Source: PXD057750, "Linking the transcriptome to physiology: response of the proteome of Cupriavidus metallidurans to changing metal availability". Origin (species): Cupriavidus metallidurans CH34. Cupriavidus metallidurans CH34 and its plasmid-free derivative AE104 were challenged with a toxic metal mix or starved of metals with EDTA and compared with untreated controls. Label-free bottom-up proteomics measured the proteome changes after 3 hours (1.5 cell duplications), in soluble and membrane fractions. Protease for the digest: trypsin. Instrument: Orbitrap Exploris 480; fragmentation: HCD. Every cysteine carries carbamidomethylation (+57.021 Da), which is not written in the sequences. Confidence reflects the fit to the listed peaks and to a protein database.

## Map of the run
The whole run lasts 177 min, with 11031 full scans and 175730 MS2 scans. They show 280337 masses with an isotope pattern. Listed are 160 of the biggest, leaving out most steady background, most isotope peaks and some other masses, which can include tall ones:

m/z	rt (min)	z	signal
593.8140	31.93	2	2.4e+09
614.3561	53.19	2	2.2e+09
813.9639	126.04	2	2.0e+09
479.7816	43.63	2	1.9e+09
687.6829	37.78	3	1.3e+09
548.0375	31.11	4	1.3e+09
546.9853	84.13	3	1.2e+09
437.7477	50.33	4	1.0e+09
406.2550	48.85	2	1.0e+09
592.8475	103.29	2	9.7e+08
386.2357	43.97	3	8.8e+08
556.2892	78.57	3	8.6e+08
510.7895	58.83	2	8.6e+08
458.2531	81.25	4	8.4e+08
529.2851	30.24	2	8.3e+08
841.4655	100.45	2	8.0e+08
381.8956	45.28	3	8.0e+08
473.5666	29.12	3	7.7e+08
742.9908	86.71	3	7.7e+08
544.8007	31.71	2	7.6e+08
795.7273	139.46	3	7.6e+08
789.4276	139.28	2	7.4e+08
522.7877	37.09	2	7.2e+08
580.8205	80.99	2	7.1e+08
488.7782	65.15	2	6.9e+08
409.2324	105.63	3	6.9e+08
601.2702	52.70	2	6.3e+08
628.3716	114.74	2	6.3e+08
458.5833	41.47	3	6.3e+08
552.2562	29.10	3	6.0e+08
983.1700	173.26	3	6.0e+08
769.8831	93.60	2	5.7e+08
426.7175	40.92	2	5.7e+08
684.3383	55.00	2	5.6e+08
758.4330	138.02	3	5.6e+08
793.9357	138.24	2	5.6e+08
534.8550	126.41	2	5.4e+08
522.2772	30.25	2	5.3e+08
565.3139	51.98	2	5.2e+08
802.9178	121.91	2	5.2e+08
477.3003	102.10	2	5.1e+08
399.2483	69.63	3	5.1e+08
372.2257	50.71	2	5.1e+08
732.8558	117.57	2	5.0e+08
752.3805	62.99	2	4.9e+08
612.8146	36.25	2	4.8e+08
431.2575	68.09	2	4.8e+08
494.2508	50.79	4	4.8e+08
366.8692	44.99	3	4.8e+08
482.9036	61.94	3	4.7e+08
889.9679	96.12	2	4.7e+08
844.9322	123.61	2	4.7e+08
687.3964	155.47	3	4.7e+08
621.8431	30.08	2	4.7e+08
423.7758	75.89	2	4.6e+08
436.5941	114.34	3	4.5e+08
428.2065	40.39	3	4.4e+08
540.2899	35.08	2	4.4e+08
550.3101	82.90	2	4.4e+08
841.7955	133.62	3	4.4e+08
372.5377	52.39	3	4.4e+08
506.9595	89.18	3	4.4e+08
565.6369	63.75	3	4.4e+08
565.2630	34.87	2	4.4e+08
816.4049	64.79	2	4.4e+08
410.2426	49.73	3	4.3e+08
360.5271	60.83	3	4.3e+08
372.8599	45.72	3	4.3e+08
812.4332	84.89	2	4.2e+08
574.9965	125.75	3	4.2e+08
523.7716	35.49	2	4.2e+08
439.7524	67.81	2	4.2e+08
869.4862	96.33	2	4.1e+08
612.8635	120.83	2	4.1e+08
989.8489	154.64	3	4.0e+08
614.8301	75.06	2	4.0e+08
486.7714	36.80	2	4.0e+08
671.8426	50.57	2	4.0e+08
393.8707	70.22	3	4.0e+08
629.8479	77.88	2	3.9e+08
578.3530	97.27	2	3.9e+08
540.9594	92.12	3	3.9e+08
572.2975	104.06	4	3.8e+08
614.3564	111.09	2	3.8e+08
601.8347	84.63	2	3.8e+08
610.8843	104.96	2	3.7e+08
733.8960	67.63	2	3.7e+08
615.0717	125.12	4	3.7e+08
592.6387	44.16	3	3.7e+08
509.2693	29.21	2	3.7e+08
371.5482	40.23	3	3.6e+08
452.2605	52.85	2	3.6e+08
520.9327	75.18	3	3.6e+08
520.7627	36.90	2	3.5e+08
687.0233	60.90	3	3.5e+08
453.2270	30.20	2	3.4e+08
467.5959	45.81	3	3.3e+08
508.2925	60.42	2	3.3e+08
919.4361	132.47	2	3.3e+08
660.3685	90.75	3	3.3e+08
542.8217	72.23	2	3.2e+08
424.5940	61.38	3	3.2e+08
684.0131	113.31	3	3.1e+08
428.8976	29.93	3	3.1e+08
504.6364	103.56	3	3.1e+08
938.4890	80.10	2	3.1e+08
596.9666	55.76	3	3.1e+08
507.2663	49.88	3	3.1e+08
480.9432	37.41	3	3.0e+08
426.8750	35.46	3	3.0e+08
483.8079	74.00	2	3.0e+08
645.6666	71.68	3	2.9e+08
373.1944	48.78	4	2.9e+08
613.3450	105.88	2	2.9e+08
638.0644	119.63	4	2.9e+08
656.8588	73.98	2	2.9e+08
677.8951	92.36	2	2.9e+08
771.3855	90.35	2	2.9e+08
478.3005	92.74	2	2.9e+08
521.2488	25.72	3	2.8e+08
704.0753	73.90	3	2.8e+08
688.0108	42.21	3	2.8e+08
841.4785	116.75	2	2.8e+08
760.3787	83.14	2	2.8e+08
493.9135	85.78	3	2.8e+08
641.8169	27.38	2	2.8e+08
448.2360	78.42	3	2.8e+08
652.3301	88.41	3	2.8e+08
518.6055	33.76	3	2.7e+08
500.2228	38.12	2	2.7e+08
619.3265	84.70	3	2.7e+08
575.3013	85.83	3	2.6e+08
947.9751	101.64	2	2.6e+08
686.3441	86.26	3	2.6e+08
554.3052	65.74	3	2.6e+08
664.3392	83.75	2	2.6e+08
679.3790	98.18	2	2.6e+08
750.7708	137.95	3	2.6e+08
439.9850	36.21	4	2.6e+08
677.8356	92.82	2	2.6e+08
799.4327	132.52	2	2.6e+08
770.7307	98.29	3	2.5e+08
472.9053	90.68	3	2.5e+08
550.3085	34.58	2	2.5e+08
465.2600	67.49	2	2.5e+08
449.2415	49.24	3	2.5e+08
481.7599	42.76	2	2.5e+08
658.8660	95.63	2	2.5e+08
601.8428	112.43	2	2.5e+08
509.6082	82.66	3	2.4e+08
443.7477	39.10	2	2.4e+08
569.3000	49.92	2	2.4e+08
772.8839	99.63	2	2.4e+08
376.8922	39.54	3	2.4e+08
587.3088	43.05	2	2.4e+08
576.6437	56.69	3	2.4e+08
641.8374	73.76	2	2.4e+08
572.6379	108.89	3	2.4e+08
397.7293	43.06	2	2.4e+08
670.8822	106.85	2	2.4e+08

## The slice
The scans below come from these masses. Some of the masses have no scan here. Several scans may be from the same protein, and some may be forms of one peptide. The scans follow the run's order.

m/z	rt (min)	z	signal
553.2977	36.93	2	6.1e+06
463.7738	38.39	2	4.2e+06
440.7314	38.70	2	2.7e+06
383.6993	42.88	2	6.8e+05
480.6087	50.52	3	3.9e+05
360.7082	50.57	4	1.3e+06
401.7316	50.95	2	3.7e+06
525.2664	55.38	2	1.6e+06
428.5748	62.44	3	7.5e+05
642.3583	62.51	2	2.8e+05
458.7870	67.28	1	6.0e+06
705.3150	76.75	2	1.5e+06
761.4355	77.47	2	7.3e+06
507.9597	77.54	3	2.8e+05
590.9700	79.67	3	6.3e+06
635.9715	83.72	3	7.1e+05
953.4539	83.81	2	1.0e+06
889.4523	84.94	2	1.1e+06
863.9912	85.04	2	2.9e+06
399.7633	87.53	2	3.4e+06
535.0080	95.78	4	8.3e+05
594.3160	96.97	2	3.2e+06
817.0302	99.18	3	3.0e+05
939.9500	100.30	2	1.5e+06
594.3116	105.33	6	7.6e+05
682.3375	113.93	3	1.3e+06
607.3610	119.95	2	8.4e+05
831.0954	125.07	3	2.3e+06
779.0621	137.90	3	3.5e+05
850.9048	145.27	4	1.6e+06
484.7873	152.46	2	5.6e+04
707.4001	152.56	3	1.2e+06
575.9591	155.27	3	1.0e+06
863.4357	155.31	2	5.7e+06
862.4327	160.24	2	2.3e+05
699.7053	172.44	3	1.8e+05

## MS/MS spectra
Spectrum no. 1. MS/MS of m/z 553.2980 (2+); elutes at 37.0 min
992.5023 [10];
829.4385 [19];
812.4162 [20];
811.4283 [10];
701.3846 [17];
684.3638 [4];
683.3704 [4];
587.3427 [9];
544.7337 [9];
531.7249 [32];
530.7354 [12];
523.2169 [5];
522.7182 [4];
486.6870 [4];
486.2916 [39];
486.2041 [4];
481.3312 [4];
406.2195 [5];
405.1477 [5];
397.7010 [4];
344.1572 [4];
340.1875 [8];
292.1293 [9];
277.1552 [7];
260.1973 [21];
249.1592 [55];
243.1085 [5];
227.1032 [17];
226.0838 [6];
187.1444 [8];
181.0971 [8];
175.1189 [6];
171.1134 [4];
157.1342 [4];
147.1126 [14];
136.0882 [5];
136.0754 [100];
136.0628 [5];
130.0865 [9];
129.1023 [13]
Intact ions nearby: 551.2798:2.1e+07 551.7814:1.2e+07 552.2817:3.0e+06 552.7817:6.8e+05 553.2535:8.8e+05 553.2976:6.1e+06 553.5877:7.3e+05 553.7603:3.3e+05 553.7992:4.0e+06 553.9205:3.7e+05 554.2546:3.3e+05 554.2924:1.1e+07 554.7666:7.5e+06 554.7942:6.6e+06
Candidate: LYQNTPEIK [99%]
Annotation: 147.11 [y1], 260.20 [y2], 486.29 [y4], 587.34 [y5], 701.38 [y6], 829.44 [y7], 992.50 [y8], 277.16 [b2], 129.10 [y1-H2O], 130.09 [y1-NH3], 683.37 [y6-H2O], 684.36 [y6-NH3], 811.43 [y7-H2O], 812.42 [y7-NH3], 406.22 [y7-H2O(2+)], 249.16 [a2], 227.10 [int. PE], 243.11 [int. QN], 292.13 [int. YQ], 340.19 [int. PEI], 344.16 [int. QNT], 136.08 [Imm-Y]

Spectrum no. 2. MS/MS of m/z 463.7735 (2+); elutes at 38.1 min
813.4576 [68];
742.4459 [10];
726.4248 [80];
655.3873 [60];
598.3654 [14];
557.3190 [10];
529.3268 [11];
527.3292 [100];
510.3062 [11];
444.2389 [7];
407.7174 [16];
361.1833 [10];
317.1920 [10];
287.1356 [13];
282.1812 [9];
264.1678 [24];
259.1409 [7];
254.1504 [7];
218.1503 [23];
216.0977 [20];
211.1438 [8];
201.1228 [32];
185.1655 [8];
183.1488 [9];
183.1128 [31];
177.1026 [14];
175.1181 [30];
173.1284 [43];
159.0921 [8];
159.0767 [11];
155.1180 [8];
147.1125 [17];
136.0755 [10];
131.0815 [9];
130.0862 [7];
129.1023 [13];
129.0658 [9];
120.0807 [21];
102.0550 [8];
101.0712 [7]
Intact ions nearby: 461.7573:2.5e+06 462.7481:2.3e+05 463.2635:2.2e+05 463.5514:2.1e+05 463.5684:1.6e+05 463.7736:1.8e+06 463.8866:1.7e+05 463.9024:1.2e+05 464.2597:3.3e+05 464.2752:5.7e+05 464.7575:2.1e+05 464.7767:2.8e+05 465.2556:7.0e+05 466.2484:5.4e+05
Candidate: LSAGAPLAAR [99%]
Annotation: 175.12 [y1], 317.19 [y3], 527.33 [y5], 264.17 [y5(2+)], 598.37 [y6], 655.39 [y7], 726.42 [y8], 813.46 [y9], 201.12 [b2], 510.31 [y5-NH3], 183.11 [b2-H2O], 254.15 [b3-H2O], 173.13 [a2], 101.07 [int. AG-CO], 129.07 [int. AG], 131.08 [int. SA-CO], 159.08 [int. SA], 183.15 [int. PL-CO], 211.14 [int. PL], 216.10 [int. SAG], 282.18 [int. APL], 287.14 [int. SAGA]

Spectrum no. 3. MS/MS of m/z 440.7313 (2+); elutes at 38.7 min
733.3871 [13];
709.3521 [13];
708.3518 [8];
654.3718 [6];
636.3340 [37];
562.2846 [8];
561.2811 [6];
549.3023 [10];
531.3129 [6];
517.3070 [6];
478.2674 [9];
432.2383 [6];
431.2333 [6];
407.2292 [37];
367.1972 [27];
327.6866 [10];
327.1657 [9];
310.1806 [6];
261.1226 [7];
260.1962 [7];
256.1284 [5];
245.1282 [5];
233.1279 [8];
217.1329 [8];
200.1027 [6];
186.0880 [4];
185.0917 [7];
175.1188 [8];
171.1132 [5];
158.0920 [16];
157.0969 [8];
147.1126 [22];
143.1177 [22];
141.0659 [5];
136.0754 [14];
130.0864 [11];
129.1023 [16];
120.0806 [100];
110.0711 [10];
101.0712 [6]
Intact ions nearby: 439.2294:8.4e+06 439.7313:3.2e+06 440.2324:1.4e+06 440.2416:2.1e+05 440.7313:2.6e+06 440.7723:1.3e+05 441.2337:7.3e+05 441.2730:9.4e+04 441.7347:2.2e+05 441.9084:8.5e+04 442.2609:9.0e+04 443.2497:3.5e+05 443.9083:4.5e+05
Candidate: FPSAAPYK [99%]
Annotation: 147.11 [y1], 407.23 [y3], 478.27 [y4], 549.30 [y5], 636.33 [y6], 733.39 [y7], 367.20 [y7(2+)], 245.13 [b2], 129.10 [y1-H2O], 130.09 [y1-NH3], 217.13 [a2], 157.10 [int. PS-CO], 185.09 [int. PS], 233.13 [int. PY-CO], 256.13 [int. PSA], 261.12 [int. PY], 327.17 [int. PSAA], 120.08 [Imm-F], 136.08 [Imm-Y]

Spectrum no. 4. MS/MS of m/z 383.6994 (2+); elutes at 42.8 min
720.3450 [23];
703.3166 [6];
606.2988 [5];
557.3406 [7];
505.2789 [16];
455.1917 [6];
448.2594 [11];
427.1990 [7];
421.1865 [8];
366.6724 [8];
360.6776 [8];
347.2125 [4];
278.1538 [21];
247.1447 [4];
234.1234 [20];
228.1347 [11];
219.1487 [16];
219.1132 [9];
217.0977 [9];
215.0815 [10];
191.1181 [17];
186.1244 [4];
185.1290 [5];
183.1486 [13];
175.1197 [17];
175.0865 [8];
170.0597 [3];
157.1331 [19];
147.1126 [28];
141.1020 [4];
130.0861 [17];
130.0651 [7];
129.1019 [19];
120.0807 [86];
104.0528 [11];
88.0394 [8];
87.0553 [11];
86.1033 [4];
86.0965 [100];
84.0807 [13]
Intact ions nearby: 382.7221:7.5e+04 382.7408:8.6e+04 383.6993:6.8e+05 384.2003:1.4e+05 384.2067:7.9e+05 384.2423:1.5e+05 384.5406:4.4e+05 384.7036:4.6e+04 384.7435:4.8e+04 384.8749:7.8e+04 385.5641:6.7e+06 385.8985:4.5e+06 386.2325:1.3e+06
Candidate: NFGGIMK [70%]
Annotation: 147.11 [y1], 278.15 [y2], 448.26 [y4], 505.28 [y5], 129.10 [y1-H2O], 130.09 [y1-NH3], 87.06 [a1], 234.12 [a2], 228.13 [int. GGI], 84.08 [Imm-K-NH3], 86.10 [Imm-L/I], 104.05 [Imm-M], 120.08 [Imm-F]

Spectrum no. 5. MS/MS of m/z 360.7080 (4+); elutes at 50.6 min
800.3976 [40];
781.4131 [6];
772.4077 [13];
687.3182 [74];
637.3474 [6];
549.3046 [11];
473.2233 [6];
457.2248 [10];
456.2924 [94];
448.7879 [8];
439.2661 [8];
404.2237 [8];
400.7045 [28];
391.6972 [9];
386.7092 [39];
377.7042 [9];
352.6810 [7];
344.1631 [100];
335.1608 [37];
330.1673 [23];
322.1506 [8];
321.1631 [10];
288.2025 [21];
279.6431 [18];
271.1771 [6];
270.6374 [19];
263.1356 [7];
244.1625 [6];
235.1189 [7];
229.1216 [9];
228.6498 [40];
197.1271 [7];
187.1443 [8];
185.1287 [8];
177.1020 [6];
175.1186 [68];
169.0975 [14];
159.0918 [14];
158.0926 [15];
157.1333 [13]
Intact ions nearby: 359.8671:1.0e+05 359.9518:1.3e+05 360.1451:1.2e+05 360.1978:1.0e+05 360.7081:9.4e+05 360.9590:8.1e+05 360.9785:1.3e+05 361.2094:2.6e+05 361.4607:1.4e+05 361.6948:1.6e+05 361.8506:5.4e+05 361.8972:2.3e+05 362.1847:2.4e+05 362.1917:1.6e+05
Candidate: RYHTEIIAPALR [99%]
Annotation: 175.12 [y1], 288.20 [y2], 456.29 [y4], 228.65 [y4(2+)], 457.22 [b3], 229.12 [b3(2+)], 279.64 [b4(2+)], 687.32 [b5], 344.16 [b5(2+)], 800.40 [b6], 400.70 [b6(2+)], 158.09 [y1-NH3], 271.18 [y2-NH3], 439.27 [y4-NH3], 270.64 [b4-H2O(2+)], 335.16 [b5-H2O(2+)], 391.70 [b6-H2O(2+)], 772.41 [a6], 157.13 [int. IA-CO], 169.10 [int. AP], 185.13 [int. IA]

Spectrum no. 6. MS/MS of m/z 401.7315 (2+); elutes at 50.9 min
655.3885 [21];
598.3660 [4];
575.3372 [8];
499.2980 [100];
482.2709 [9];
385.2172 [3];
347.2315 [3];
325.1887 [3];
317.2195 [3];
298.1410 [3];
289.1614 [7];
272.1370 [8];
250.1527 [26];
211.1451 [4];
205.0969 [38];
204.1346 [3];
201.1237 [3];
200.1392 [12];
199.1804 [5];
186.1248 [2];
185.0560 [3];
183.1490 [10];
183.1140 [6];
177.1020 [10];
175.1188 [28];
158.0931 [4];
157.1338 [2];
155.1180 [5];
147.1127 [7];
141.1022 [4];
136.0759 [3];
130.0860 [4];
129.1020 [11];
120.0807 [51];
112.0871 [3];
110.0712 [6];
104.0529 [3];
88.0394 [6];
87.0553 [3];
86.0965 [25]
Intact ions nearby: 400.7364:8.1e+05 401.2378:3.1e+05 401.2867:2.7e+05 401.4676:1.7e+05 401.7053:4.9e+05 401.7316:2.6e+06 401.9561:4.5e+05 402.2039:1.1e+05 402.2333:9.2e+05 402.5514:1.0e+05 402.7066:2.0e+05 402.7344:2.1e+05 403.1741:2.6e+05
Candidate: FGVPINR [90%]
Annotation: 175.12 [y1], 289.16 [y2], 499.30 [y4], 250.15 [y4(2+)], 598.37 [y5], 655.39 [y6], 205.10 [b2], 158.09 [y1-NH3], 272.14 [y2-NH3], 385.22 [y3-NH3], 482.27 [y4-NH3], 177.10 [a2], 183.15 [int. PI-CO], 211.15 [int. PI], 325.19 [int. PIN], 86.10 [Imm-L/I], 87.06 [Imm-N], 112.09 [Imm-R-NH3], 120.08 [Imm-F]

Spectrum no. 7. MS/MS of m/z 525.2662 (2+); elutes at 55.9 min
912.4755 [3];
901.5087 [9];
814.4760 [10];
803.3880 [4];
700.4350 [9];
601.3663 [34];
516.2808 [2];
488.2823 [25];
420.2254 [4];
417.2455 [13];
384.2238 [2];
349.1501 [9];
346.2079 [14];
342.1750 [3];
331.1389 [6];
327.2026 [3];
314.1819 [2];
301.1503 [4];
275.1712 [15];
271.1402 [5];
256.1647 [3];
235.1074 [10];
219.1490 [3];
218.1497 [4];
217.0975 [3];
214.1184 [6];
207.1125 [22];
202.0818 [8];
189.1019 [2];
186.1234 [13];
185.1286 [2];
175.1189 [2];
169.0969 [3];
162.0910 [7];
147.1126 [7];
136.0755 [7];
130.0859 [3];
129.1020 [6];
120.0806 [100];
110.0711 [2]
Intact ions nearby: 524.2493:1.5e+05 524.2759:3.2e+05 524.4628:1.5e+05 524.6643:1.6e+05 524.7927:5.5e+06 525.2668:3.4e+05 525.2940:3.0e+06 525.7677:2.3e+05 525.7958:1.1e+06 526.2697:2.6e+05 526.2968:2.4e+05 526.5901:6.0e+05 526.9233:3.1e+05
Candidate: VFDALEAER [25%] / QRIMDMGAK [15%]
The fragments do not clearly separate these candidates.
Annotation (first sequence): 175.12 [y1], 803.39 [y7], 219.15 [a2], 120.08 [Imm-F]
Likely interfering peptide: FSNVLAAAGAK/2 at m/z 524.79, with 147.11 [y1], 218.15 [y2], 235.11 [b2], 275.17 [y3], 346.21 [y4], 349.15 [b3], 417.25 [y5], 488.28 [y6], 601.37 [y7], 700.44 [y8], 814.48 [y9], 901.51 [y10]

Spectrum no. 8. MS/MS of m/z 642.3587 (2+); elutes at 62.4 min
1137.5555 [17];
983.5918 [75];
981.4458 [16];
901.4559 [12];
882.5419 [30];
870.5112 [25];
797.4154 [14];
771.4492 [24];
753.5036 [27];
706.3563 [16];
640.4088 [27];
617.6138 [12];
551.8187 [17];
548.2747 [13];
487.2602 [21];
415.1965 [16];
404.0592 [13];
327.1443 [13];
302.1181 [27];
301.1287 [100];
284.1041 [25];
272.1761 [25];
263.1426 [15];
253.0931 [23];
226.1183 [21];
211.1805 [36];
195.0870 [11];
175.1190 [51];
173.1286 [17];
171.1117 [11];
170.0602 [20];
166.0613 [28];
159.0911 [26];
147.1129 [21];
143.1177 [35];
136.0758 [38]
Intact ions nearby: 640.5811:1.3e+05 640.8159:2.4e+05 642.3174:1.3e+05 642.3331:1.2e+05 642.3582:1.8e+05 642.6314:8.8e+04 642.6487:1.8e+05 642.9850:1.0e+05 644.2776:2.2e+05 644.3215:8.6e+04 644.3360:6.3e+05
Candidate: YHTEIIAPALR [99%]
Annotation: 175.12 [y1], 640.41 [y6], 753.50 [y7], 882.54 [y8], 983.59 [y9], 301.13 [b2], 551.82 [y10-H2O(2+)], 136.08 [Imm-Y]

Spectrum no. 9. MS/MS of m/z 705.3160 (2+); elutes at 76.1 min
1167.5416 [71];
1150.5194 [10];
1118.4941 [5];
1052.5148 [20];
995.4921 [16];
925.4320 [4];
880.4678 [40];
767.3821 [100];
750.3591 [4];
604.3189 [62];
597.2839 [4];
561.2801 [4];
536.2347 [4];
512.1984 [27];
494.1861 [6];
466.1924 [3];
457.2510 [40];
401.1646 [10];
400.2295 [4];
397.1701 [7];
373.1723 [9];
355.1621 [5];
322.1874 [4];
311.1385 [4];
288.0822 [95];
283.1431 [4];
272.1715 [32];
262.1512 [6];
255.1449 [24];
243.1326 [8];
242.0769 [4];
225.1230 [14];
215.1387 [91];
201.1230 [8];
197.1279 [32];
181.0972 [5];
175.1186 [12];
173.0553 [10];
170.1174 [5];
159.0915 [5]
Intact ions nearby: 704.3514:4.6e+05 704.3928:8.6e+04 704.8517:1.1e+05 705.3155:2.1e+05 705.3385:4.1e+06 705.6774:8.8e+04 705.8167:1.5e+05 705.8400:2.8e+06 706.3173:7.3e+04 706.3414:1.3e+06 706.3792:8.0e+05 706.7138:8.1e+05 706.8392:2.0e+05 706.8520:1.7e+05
Candidate: YQANWADEWAR [90%]
Annotation: 175.12 [y1], 561.28 [y4], 1118.49 [y9], 159.09 [Imm-W]

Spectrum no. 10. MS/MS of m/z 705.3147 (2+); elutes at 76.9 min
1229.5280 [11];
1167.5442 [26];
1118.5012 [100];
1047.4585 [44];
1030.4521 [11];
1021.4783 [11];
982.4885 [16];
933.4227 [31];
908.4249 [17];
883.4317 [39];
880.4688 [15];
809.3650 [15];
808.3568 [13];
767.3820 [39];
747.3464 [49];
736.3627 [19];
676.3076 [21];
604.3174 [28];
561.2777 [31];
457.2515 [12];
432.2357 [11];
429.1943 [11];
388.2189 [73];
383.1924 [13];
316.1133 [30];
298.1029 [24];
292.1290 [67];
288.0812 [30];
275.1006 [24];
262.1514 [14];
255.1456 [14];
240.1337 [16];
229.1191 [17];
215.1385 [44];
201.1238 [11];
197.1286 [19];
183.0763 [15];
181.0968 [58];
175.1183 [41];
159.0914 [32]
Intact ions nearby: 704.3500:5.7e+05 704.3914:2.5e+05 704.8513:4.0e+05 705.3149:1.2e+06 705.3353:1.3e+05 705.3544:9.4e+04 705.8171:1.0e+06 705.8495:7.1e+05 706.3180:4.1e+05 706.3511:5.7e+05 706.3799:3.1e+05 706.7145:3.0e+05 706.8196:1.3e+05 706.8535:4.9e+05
The same precursor as scan 9. The peaks in common include that scan's y1, y4 and y9.
Candidate: YQANWADEWAR [99%]
Annotation: 175.12 [y1], 432.24 [y3], 561.28 [y4], 676.31 [y5], 747.35 [y6], 933.42 [y7], 1047.46 [y8], 1118.50 [y9], 292.13 [b2], 1229.53 [y10-NH3], 275.10 [b2-NH3], 159.09 [Imm-W]
Likely interfering peptide: EADLVFGYGAPSGK/2 at m/z 705.85, with 316.11 [b3], 388.22 [y4], 736.36 [y8], 883.43 [y9]

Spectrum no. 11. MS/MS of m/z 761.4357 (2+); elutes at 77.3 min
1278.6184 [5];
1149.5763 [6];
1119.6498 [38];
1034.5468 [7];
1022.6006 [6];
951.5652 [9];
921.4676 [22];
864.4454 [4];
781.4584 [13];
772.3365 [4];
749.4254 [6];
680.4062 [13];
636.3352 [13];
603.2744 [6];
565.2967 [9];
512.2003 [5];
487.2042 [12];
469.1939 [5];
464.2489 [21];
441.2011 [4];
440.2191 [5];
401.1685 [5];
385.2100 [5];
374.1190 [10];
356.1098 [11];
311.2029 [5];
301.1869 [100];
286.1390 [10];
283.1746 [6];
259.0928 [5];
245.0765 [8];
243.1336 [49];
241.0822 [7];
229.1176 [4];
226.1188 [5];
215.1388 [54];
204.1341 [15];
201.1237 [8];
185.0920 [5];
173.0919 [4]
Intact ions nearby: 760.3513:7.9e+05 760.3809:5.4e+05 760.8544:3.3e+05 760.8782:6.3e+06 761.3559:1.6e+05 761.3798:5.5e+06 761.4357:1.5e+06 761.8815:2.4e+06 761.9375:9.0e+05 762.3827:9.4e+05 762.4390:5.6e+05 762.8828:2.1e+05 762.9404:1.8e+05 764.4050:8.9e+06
Candidate: LSTTPAGITPTPLPR [90%]
Annotation: 680.41 [y6], 781.46 [y7], 951.57 [y9], 1022.60 [y10], 1119.65 [y11], 201.12 [b2], 385.21 [b4-H2O]
Likely interfering peptide: IEEDLGDIATYPGK/2 at m/z 760.88, with 204.13 [y2], 243.13 [b2], 301.19 [y3], 464.25 [y4], 487.20 [b4], 565.30 [y5], 636.34 [y6], 749.43 [y7], 772.34 [b7], 864.45 [y8], 921.47 [y9], 1034.55 [y10], 1149.58 [y11], 1278.62 [y12]

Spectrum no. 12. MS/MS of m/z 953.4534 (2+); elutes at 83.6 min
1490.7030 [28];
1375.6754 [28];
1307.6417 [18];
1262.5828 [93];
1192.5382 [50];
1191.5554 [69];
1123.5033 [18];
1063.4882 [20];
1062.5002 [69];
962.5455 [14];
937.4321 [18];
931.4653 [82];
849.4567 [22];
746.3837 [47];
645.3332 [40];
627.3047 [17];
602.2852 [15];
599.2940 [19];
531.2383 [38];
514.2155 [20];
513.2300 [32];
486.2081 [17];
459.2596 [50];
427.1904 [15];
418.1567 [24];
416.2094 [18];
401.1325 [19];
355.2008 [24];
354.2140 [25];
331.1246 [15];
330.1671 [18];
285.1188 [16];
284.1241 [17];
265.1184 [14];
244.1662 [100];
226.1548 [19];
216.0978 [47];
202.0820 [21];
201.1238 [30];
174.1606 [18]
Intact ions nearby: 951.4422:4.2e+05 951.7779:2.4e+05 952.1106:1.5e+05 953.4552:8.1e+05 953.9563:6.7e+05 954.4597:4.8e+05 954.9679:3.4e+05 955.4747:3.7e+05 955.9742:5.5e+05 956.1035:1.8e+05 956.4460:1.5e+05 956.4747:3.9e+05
Candidate: LSNTDLAEMGQTWSQPK [99%]
Annotation: 244.17 [y2], 459.26 [y4], 645.33 [y5], 746.38 [y6], 931.47 [y8], 1062.50 [y9], 1191.56 [y10], 1262.58 [y11], 1375.68 [y12], 1490.70 [y13], 201.12 [b2], 416.21 [b4], 531.24 [b5], 226.15 [y2-H2O], 354.21 [y3-H2O], 355.20 [y3-NH3], 513.23 [b5-H2O], 514.22 [b5-NH3], 627.30 [b6-NH3], 202.08 [int. SN], 216.10 [int. NT], 330.17 [int. TDL], 331.12 [int. NTD], 418.16 [int. SNTD]

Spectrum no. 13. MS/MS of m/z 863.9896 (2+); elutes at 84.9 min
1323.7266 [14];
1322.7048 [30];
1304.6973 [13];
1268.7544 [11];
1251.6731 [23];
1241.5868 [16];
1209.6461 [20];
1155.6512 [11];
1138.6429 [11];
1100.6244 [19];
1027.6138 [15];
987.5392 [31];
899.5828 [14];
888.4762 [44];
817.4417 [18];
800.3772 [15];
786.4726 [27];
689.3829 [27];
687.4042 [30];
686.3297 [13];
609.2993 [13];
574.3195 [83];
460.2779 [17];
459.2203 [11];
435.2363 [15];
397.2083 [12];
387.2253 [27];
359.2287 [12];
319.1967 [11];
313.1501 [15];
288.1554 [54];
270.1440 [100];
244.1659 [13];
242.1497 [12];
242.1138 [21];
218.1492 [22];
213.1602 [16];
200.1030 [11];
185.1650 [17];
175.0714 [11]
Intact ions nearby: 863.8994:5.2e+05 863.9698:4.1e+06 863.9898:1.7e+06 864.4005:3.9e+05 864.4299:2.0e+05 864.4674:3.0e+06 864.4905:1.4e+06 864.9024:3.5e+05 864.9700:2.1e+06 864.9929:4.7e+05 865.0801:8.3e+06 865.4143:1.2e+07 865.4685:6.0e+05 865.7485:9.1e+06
Candidate: ASTAQLQQIVLPSATAK [99%]
Annotation: 218.15 [y2], 319.20 [y3], 574.32 [y6], 687.40 [y7], 786.47 [y8], 1027.61 [y10], 1268.75 [y12], 459.22 [b5], 1138.64 [y11-NH3], 242.11 [b3-H2O], 313.15 [b4-H2O]

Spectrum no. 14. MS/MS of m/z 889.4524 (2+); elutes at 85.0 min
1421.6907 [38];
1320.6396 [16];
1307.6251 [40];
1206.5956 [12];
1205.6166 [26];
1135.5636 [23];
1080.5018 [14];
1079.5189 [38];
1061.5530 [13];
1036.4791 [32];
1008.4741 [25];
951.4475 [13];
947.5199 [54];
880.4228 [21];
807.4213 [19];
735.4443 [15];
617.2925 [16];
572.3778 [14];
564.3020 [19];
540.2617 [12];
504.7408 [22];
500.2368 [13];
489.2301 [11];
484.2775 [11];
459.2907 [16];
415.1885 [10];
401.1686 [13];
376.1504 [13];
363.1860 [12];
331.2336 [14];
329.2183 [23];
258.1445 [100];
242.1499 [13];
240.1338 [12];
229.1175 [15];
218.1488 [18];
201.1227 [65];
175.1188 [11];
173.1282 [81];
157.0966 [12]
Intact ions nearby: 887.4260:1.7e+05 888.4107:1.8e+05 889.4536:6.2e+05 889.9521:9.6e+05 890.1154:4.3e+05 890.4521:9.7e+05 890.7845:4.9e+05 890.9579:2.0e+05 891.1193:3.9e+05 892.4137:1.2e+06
Candidate: SIGVTDGSNPDYLQLAK [99%]
Annotation: 218.15 [y2], 331.23 [y3], 459.29 [y4], 572.38 [y5], 735.44 [y6], 947.52 [y8], 1061.55 [y9], 1205.62 [y11], 1320.64 [y12], 1421.69 [y13], 201.12 [b2], 258.14 [b3], 240.13 [b3-H2O], 173.13 [a2], 157.10 [int. GV], 242.15 [int. LQ], 376.15 [int. PDY], 489.23 [int. PDYL], 617.29 [int. PDYLQ]

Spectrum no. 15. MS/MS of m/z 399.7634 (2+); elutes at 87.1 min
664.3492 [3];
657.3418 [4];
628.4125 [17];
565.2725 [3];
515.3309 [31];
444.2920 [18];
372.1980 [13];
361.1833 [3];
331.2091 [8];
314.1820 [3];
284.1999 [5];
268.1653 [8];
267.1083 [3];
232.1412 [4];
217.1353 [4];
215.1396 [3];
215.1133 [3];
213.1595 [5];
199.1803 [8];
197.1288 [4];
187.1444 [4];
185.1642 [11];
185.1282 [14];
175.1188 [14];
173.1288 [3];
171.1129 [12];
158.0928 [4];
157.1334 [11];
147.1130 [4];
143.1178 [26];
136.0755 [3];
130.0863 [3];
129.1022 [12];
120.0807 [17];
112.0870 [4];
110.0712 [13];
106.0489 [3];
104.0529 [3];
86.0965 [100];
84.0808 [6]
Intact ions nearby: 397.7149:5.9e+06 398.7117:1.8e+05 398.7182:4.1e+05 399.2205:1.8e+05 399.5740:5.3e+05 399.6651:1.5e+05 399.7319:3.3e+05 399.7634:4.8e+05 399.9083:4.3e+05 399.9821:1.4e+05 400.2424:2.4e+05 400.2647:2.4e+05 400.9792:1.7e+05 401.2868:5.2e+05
Candidate: GLLALVGR [99%]
Annotation: 175.12 [y1], 232.14 [y2], 331.21 [y3], 444.29 [y4], 515.33 [y5], 628.41 [y6], 171.11 [b2], 284.20 [b3], 158.09 [y1-NH3], 215.11 [y2-NH3], 314.18 [y3-NH3], 143.12 [a2], 157.13 [int. LA-CO], 185.13 [int. LA], 185.16 [int. LV-CO], 213.16 [int. LV], 86.10 [Imm-L/I], 112.09 [Imm-R-NH3]

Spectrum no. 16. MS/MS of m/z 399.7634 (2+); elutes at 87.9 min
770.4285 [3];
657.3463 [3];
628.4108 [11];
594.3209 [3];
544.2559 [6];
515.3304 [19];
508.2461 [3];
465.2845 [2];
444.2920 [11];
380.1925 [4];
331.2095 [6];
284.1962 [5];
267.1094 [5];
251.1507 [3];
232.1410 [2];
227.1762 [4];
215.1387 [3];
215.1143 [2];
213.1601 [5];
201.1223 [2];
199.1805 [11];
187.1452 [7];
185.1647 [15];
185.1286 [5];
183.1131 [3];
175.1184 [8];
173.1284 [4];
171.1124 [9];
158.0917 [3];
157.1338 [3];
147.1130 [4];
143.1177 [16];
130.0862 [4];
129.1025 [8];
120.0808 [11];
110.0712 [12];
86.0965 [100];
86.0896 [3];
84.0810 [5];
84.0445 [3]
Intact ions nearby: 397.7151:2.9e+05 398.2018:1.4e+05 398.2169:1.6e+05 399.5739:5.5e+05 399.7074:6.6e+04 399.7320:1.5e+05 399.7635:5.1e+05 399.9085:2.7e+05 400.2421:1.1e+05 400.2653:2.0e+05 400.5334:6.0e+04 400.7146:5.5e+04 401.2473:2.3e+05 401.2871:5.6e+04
The same precursor as scan 15. Shared peaks include that scan's b2, b3, y1, y2, y3, y4, y5 and y6.
Candidate: GLLALVGR [99%]
Annotation: 175.12 [y1], 232.14 [y2], 331.21 [y3], 444.29 [y4], 515.33 [y5], 628.41 [y6], 171.11 [b2], 284.20 [b3], 158.09 [y1-NH3], 215.11 [y2-NH3], 143.12 [a2], 157.13 [int. LA-CO], 185.13 [int. LA], 185.16 [int. LV-CO], 199.18 [int. LL-CO], 213.16 [int. LV], 227.18 [int. LL], 86.10 [Imm-L/I]

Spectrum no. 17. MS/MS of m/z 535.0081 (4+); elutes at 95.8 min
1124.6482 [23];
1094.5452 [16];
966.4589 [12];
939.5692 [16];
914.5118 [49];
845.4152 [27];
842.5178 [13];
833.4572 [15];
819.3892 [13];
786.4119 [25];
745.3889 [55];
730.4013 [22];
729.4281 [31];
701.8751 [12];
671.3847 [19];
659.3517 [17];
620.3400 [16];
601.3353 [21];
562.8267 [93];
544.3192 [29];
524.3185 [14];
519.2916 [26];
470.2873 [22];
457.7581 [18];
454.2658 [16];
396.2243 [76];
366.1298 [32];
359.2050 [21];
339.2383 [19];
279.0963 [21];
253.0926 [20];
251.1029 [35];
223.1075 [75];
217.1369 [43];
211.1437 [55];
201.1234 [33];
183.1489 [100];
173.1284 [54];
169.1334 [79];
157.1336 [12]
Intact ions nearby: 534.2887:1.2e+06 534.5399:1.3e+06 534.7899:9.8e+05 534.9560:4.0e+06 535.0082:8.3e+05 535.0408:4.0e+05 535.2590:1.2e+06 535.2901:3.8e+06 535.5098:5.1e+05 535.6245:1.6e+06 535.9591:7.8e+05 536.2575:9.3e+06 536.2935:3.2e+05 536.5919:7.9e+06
Candidate: none found

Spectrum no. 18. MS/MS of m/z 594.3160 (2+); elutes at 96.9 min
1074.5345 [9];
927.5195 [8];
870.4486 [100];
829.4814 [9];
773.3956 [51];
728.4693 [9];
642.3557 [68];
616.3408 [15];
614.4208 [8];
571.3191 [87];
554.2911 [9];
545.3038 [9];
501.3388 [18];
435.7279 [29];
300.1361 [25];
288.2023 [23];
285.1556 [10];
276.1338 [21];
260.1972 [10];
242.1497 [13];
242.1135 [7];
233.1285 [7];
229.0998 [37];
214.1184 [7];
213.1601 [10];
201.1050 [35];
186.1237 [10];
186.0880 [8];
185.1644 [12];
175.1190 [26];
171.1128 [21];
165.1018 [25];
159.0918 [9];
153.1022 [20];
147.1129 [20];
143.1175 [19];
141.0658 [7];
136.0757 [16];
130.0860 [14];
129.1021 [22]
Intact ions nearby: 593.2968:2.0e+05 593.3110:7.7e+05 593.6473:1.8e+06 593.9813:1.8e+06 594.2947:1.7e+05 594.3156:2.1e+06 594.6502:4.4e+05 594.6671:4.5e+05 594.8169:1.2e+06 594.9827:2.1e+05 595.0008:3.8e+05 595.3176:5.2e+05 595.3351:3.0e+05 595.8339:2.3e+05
Candidate: LGFPMAPGELR [99%]
Annotation: 175.12 [y1], 288.20 [y2], 571.32 [y5], 642.36 [y6], 773.40 [y7], 870.45 [y8], 435.73 [y8(2+)], 1074.53 [y10], 171.11 [b2], 554.29 [y5-NH3], 153.10 [b2-H2O], 143.12 [a2], 201.11 [int. PM-CO], 229.10 [int. PM], 300.14 [int. PMA]

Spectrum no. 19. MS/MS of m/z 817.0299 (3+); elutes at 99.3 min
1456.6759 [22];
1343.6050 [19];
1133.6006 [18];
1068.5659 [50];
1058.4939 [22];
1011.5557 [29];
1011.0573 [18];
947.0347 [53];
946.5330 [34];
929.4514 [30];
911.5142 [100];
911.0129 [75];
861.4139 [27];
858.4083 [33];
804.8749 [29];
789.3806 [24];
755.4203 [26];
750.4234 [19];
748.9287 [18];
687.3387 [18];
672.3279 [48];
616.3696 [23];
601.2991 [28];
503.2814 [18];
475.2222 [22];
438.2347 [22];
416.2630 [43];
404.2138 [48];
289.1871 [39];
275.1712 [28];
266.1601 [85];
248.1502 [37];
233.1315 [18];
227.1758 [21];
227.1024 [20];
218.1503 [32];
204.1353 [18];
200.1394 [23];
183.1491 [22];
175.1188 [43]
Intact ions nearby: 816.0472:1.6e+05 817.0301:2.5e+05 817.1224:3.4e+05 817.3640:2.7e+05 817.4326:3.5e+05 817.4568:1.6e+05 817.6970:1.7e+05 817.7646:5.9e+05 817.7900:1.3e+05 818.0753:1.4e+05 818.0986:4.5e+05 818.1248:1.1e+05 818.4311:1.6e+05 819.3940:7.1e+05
Candidate: TGDSAGNSQVAGSMQEAWAYYAGK [90%]
Annotation: 204.14 [y2], 275.17 [y3], 438.23 [y4], 601.30 [y5], 858.41 [y7], 929.45 [y8], 1058.49 [y9]

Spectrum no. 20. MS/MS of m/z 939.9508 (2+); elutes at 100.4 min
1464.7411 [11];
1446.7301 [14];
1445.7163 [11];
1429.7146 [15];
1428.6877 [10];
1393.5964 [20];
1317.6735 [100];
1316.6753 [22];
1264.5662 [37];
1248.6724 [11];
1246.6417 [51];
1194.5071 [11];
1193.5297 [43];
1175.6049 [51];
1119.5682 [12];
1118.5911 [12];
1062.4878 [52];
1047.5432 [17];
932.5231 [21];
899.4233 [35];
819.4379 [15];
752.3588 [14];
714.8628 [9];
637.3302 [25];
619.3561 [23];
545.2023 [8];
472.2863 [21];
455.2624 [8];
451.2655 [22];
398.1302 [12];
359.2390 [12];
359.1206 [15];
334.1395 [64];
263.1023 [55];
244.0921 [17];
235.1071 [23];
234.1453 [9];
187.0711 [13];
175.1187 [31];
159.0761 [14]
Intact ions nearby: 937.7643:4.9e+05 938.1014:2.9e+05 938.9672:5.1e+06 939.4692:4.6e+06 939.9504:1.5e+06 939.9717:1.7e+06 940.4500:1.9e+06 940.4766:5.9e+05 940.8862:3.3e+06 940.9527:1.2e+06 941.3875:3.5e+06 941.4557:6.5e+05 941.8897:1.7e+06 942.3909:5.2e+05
Candidate: GADGNFAAGADIAEFPTVR [99%]
Annotation: 175.12 [y1], 472.29 [y4], 619.36 [y5], 819.44 [y7], 932.52 [y8], 1047.54 [y9], 1118.59 [y10], 1175.60 [y11], 1246.64 [y12], 1317.67 [y13], 1464.74 [y14], 244.09 [b3], 455.26 [y4-NH3], 1446.73 [y14-H2O], 398.13 [b5-NH3], 545.20 [b6-NH3]
Likely interfering peptide: DAGDEEAMYFDADYIR/2 at m/z 940.88, with 187.07 [b2], 359.12 [b4], 451.27 [y3], 637.33 [y5], 752.36 [y6], 899.42 [y7], 1062.49 [y8], 1193.53 [y9], 1264.57 [y10]

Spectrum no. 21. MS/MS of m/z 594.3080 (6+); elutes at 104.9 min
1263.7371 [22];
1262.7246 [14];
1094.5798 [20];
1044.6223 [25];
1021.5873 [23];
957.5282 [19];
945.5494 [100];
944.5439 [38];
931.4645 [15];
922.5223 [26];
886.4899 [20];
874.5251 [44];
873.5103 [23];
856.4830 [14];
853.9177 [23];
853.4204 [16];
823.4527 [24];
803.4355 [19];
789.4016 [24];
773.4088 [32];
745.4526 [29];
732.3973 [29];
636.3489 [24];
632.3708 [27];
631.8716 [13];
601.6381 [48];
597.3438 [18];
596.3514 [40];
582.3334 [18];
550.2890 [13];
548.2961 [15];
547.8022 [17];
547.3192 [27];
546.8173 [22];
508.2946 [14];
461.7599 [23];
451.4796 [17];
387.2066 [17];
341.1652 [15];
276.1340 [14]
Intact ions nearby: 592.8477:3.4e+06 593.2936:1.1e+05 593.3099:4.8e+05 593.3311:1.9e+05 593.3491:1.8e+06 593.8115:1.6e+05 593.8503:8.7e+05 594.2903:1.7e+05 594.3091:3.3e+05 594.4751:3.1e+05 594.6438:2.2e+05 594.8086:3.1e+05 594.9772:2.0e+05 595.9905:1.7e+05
Candidate: not identified

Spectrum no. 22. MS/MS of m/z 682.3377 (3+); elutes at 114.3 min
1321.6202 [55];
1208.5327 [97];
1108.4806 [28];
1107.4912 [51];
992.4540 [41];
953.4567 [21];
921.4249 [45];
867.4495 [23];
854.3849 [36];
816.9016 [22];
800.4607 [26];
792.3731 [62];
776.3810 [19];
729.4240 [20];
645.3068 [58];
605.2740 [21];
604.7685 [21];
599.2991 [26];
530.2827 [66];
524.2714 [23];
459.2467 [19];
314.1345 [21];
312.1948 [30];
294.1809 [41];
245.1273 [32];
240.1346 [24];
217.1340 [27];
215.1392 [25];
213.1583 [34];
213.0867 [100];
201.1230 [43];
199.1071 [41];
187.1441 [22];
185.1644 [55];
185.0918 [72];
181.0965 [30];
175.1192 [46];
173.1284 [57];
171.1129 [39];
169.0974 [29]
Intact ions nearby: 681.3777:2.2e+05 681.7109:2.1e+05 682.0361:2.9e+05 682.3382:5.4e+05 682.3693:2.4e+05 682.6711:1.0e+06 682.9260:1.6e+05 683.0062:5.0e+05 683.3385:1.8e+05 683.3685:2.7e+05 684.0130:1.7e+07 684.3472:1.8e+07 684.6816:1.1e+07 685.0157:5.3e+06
Candidate: LSPDPTLLTDAEFDAHFR [99%]
Annotation: 175.12 [y1], 459.25 [y3], 530.28 [y4], 645.31 [y5], 792.37 [y6], 921.42 [y7], 992.45 [y8], 1107.49 [y9], 1208.53 [y10], 604.77 [y10(2+)], 1321.62 [y11], 816.90 [y14(2+)], 201.12 [b2], 173.13 [a2], 171.11 [int. PT-CO], 181.10 [int. PT-H2O], 185.09 [int. SP], 187.14 [int. TL-CO], 199.11 [int. PT], 213.09 [int. PD], 215.14 [int. TL], 314.13 [int. DPT], 524.27 [int. PDPTL], 605.27 [y10(2+) M+1]

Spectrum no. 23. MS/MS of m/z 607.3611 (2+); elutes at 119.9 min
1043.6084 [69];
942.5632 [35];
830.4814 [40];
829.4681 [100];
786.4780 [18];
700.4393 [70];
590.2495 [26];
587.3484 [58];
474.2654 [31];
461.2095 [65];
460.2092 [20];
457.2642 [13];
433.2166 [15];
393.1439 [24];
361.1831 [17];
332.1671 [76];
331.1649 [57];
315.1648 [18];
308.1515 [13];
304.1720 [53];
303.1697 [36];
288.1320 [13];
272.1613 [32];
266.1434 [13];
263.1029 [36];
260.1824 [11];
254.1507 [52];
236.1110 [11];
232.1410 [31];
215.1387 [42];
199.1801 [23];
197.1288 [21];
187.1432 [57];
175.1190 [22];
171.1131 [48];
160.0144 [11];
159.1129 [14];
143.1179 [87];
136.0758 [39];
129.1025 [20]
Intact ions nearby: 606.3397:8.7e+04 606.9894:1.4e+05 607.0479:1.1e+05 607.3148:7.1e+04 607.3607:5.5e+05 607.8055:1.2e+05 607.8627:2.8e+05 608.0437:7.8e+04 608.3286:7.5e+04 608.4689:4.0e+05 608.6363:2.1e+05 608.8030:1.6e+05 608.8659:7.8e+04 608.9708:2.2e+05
Candidate: AVTLEILLEGR [99%]
Annotation: 175.12 [y1], 232.14 [y2], 361.18 [y3], 474.27 [y4], 587.35 [y5], 700.44 [y6], 829.47 [y7], 942.56 [y8], 1043.61 [y9], 171.11 [b2], 272.16 [b3], 254.15 [b3-H2O], 143.12 [a2], 187.14 [int. TL-CO], 197.13 [int. TL-H2O], 215.14 [int. TL], 457.26 [int. TLEI]

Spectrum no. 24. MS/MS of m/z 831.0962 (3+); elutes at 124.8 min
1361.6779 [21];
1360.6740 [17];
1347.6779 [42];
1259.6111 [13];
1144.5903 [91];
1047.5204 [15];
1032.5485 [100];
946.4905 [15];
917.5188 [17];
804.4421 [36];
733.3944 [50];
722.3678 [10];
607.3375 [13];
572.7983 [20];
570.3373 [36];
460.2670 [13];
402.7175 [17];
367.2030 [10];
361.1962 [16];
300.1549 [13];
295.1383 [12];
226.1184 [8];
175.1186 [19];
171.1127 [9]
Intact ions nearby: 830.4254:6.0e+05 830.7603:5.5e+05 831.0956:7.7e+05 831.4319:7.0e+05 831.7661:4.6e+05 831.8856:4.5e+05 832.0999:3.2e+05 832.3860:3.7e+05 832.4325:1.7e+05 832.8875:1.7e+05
Candidate: RGGSLVYALDVTDPTNPQFVWR [99%]
Annotation: 175.12 [y1], 361.20 [y2], 460.27 [y3], 607.34 [y4], 946.49 [y7], 1047.52 [y8], 1144.59 [y9], 572.80 [y9(2+)], 1259.61 [y10], 1360.67 [y11], 570.34 [b6], 733.39 [b7], 367.20 [b7(2+)], 804.44 [b8], 402.72 [b8(2+)], 917.52 [b9], 1032.55 [b10], 1347.68 [b13], 226.12 [int. PQ], 300.15 [int. ALD], 1361.68 [y11 M+1]

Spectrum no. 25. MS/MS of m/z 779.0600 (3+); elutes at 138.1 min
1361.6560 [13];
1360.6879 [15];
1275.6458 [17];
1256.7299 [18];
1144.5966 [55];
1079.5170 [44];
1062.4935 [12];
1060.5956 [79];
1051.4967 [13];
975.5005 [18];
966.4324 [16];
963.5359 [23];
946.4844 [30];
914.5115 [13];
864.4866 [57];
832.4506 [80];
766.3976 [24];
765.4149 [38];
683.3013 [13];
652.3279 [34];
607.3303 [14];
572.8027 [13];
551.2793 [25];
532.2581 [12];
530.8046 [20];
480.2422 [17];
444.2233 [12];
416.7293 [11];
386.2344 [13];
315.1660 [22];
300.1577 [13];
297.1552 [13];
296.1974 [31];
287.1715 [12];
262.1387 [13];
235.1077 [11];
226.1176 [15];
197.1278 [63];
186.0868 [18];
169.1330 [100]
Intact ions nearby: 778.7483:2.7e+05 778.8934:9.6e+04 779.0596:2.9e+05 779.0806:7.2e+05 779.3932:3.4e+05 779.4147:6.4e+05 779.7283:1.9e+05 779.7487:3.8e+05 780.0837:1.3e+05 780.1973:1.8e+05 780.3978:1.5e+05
Against scan 24, this peptide measures about 156.11 Da lighter. Shared peaks include scan 24's y4, y7, y9, y9(2+) and y11.
Candidate: GGSLVYALDVTDPTNPQFVWR [90%]
Annotation: 607.33 [y4], 832.45 [y6], 416.73 [y6(2+)], 946.48 [y7], 1144.60 [y9], 572.80 [y9(2+)], 1360.69 [y11], 315.17 [b4], 975.50 [b10], 297.16 [b4-H2O], 287.17 [a4], 300.16 [int. ALD]

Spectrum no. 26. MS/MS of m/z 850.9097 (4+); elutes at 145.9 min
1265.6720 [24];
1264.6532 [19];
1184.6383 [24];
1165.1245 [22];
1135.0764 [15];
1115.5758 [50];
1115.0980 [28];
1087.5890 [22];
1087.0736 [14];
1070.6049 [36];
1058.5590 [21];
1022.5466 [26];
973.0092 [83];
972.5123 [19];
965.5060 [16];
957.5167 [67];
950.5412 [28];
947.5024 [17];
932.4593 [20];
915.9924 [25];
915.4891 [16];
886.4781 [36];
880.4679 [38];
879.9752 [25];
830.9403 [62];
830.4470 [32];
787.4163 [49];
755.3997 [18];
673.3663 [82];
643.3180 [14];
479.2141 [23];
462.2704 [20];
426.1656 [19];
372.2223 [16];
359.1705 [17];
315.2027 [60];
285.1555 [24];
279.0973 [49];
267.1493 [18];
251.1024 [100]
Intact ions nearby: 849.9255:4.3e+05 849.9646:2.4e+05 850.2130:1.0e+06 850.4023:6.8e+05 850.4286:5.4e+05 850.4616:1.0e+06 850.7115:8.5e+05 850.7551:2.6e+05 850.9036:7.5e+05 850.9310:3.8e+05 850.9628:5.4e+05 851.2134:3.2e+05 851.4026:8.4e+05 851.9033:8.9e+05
Candidate: DYFFDGSTTVMQDLRDPNNPHVMIFLTAR [90%]
Annotation: 950.54 [y8], 1087.59 [y9], 1184.64 [y10], 755.40 [y13(2+)], 947.50 [y16(2+)], 279.10 [b2], 426.17 [b3], 251.10 [a2], 359.17 [int. VMQ]

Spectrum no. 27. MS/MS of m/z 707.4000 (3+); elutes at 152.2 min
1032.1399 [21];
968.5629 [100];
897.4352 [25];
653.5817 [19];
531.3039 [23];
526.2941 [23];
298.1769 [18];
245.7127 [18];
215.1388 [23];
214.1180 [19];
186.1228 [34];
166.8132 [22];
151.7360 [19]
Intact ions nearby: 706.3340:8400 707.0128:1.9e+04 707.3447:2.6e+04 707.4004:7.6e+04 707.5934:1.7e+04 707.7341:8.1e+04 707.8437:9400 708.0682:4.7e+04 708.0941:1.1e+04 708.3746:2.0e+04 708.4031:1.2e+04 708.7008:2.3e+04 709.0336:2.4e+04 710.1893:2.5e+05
Candidate: NVIQALPSTEVPNLIAWVR [60%]
Annotation: 531.30 [y4], 968.56 [y8], 214.12 [b2], 526.29 [b5], 186.12 [a2], 298.18 [int. LPS]

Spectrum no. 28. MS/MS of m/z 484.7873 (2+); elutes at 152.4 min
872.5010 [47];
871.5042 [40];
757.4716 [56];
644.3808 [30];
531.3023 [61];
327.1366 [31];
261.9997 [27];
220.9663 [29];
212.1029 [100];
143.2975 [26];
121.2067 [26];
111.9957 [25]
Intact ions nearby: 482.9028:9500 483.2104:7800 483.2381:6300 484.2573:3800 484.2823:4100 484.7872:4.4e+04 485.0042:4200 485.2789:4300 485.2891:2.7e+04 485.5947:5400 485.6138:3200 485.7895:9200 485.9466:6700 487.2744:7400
Candidate: PNLIAWVR [99%]
Annotation: 531.30 [y4], 644.38 [y5], 757.47 [y6], 871.50 [y7], 212.10 [b2]

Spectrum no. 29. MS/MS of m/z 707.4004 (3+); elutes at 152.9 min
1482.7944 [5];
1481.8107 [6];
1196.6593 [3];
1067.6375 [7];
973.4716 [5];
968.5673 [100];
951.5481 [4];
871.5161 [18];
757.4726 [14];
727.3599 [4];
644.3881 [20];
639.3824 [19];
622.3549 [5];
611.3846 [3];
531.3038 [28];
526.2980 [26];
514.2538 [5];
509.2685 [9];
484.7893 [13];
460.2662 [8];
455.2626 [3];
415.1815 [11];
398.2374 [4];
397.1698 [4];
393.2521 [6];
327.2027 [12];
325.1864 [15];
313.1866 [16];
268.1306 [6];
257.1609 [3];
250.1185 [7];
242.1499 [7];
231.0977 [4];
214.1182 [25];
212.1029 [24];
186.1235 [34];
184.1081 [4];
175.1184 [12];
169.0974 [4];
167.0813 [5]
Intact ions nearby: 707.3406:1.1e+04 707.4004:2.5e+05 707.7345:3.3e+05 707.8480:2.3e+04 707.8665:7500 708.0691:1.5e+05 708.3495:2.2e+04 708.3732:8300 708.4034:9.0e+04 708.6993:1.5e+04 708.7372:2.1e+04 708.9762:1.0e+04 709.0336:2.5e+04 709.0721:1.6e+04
Relative to scan 28, this peptide measures about 1151.62 Da heavier. Recurring here: that scan's y4, y5, y6 and y7.
Candidate: NVIQALPSTEVPNLIAWVR [99%]
Annotation: 175.12 [y1], 460.27 [y3], 531.30 [y4], 644.39 [y5], 757.47 [y6], 871.52 [y7], 968.57 [y8], 484.79 [y8(2+)], 1067.64 [y9], 1481.81 [y13], 214.12 [b2], 327.20 [b3], 455.26 [b4], 526.30 [b5], 639.38 [b6], 257.16 [y2-NH3], 951.55 [y8-NH3], 509.27 [b5-NH3], 622.35 [b6-NH3], 186.12 [a2], 611.38 [a6], 184.11 [int. PN-CO], 212.10 [int. PN], 231.10 [int. TE], 242.15 [int. IQ], 313.19 [int. IQA], 325.19 [int. PNL], 415.18 [int. PSTE], 514.25 [int. PSTEV]

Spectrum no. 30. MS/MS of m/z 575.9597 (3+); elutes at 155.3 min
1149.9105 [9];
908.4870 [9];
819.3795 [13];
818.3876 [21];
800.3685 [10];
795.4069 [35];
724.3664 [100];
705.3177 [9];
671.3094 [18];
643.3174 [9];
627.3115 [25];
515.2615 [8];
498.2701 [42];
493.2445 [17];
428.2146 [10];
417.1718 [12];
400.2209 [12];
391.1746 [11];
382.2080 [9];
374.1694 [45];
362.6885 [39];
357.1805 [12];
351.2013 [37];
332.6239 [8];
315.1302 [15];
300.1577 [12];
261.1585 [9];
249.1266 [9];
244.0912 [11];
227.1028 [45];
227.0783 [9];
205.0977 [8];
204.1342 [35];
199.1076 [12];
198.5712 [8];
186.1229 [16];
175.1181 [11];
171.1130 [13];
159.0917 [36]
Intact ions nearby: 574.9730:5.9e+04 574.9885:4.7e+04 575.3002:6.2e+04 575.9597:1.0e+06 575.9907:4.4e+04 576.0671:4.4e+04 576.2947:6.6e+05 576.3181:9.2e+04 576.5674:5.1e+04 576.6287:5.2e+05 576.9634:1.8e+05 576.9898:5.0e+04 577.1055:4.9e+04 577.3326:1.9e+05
Candidate: AGGEIWGFIAPEFFGK [99%]
Annotation: 204.13 [y2], 351.20 [y3], 498.27 [y4], 627.31 [y5], 724.37 [y6], 362.69 [y6(2+)], 795.41 [y7], 908.49 [y8], 315.13 [b4], 428.21 [b5], 671.31 [b7], 818.39 [b8], 186.12 [y2-H2O], 800.37 [b8-H2O], 400.22 [a5], 643.32 [a7], 199.11 [int. PE-CO], 205.10 [int. GF], 227.10 [int. PE], 244.09 [int. GGE], 261.16 [int. FI], 300.16 [int. GEI], 374.17 [int. PEF], 391.17 [int. WGF], 159.09 [Imm-W]

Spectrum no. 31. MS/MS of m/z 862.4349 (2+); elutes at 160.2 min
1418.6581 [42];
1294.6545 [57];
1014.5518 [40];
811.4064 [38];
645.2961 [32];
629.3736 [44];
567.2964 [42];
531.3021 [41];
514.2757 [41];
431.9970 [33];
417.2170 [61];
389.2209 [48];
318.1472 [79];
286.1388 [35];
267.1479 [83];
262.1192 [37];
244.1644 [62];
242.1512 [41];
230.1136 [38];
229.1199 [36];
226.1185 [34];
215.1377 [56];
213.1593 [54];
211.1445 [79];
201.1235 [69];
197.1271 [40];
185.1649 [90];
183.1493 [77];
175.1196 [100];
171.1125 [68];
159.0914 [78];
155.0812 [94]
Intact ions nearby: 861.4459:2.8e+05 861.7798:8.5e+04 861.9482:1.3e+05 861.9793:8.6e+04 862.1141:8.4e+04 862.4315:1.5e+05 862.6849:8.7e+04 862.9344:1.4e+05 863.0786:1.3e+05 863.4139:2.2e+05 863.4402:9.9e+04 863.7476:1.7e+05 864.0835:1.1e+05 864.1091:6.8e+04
Candidate: no confident match

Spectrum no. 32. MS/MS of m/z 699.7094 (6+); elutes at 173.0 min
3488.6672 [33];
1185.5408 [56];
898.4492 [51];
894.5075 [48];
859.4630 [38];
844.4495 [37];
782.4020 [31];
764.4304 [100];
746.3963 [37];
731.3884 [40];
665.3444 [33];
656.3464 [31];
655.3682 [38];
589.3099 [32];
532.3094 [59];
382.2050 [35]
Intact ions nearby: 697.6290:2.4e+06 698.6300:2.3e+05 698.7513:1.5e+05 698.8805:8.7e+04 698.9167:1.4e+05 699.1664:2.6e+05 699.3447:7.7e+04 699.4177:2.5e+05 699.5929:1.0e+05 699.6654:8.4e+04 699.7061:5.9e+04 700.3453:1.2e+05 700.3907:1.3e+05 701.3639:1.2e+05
Candidate: none found

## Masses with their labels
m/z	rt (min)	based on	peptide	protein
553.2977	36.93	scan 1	LYQNTPEIK	pilY1
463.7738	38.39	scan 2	LSAGAPLAAR	Enoyl-CoA hydratase/isomerase (Q1LJK8)
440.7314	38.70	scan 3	FPSAAPYK	pilY1
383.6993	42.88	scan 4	NFGGIMK (uncertain)	pilY1, if the peptide is right
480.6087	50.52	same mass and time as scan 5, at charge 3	RYHTEIIAPALR	Enoyl-CoA hydratase/isomerase (Q1LJK8)
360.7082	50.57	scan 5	RYHTEIIAPALR	Enoyl-CoA hydratase/isomerase (Q1LJK8)
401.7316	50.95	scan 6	FGVPINR	Enoyl-CoA hydratase/isomerase (Q1LJK8)
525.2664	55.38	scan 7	VFDALEAER (only a guess)	Enoyl-CoA hydratase/isomerase (Q1LJK8), if the peptide is right
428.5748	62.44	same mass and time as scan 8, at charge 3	YHTEIIAPALR	Enoyl-CoA hydratase/isomerase (Q1LJK8)
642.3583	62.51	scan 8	YHTEIIAPALR	Enoyl-CoA hydratase/isomerase (Q1LJK8)
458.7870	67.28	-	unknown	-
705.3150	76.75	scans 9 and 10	YQANWADEWAR	pilY1
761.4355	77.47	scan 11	LSTTPAGITPTPLPR	pilY1
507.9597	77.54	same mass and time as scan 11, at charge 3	LSTTPAGITPTPLPR	pilY1
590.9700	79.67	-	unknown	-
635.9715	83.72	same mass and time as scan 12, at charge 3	LSNTDLAEMGQTWSQPK	pilY1
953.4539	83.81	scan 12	LSNTDLAEMGQTWSQPK	pilY1
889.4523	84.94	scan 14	SIGVTDGSNPDYLQLAK	pilY1
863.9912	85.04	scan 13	ASTAQLQQIVLPSATAK	pilY1
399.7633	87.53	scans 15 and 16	GLLALVGR	Enoyl-CoA hydratase/isomerase (Q1LJK8)
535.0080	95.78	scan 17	unknown	-
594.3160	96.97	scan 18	LGFPMAPGELR	Enoyl-CoA hydratase/isomerase (Q1LJK8)
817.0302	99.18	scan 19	TGDSAGNSQVAGSMQEAWAYYAGK	pilY1
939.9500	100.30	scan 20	GADGNFAAGADIAEFPTVR	Enoyl-CoA hydratase/isomerase (Q1LJK8)
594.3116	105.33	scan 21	unknown	-
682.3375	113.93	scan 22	LSPDPTLLTDAEFDAHFR	Enoyl-CoA hydratase/isomerase (Q1LJK8)
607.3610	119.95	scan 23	AVTLEILLEGR	Enoyl-CoA hydratase/isomerase (Q1LJK8)
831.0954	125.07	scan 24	RGGSLVYALDVTDPTNPQFVWR	pilY1
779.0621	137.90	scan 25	GGSLVYALDVTDPTNPQFVWR	pilY1
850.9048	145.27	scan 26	DYFFDGSTTVMQDLRDPNNPHVMIFLTAR	pilY1
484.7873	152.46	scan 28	PNLIAWVR	pilY1
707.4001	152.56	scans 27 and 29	NVIQALPSTEVPNLIAWVR	pilY1
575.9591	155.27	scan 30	AGGEIWGFIAPEFFGK	pilY1
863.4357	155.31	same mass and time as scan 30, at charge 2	AGGEIWGFIAPEFFGK	pilY1
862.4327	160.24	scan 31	unknown	-
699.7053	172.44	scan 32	unknown	-

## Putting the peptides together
- Scans 1, 3, 9, 10, 11, 12, 13, 14, 19, 24, 25, 26, 28, 29 and 30: 14 peptides of PilY1, Type IV fimbrial biogenesis protein (Signal peptide) (pilY1, Q1LBC8). These scans cover residues 118-125, 147-170, 220-247, 268-284, 517-535, 640-655 and 659-750 of its 1102 residues. Scans 4 and 27 may belong here too.
- Scans 2, 5, 6, 8, 15, 16, 18, 20, 22 and 23: 9 peptides of Enoyl-CoA hydratase/isomerase (Rmet_2795, Q1LJK8). These scans cover residues 55-73, 81-92, 131-167, 200-209 and 218-235 of its 260 residues. Scan 7 may belong here too.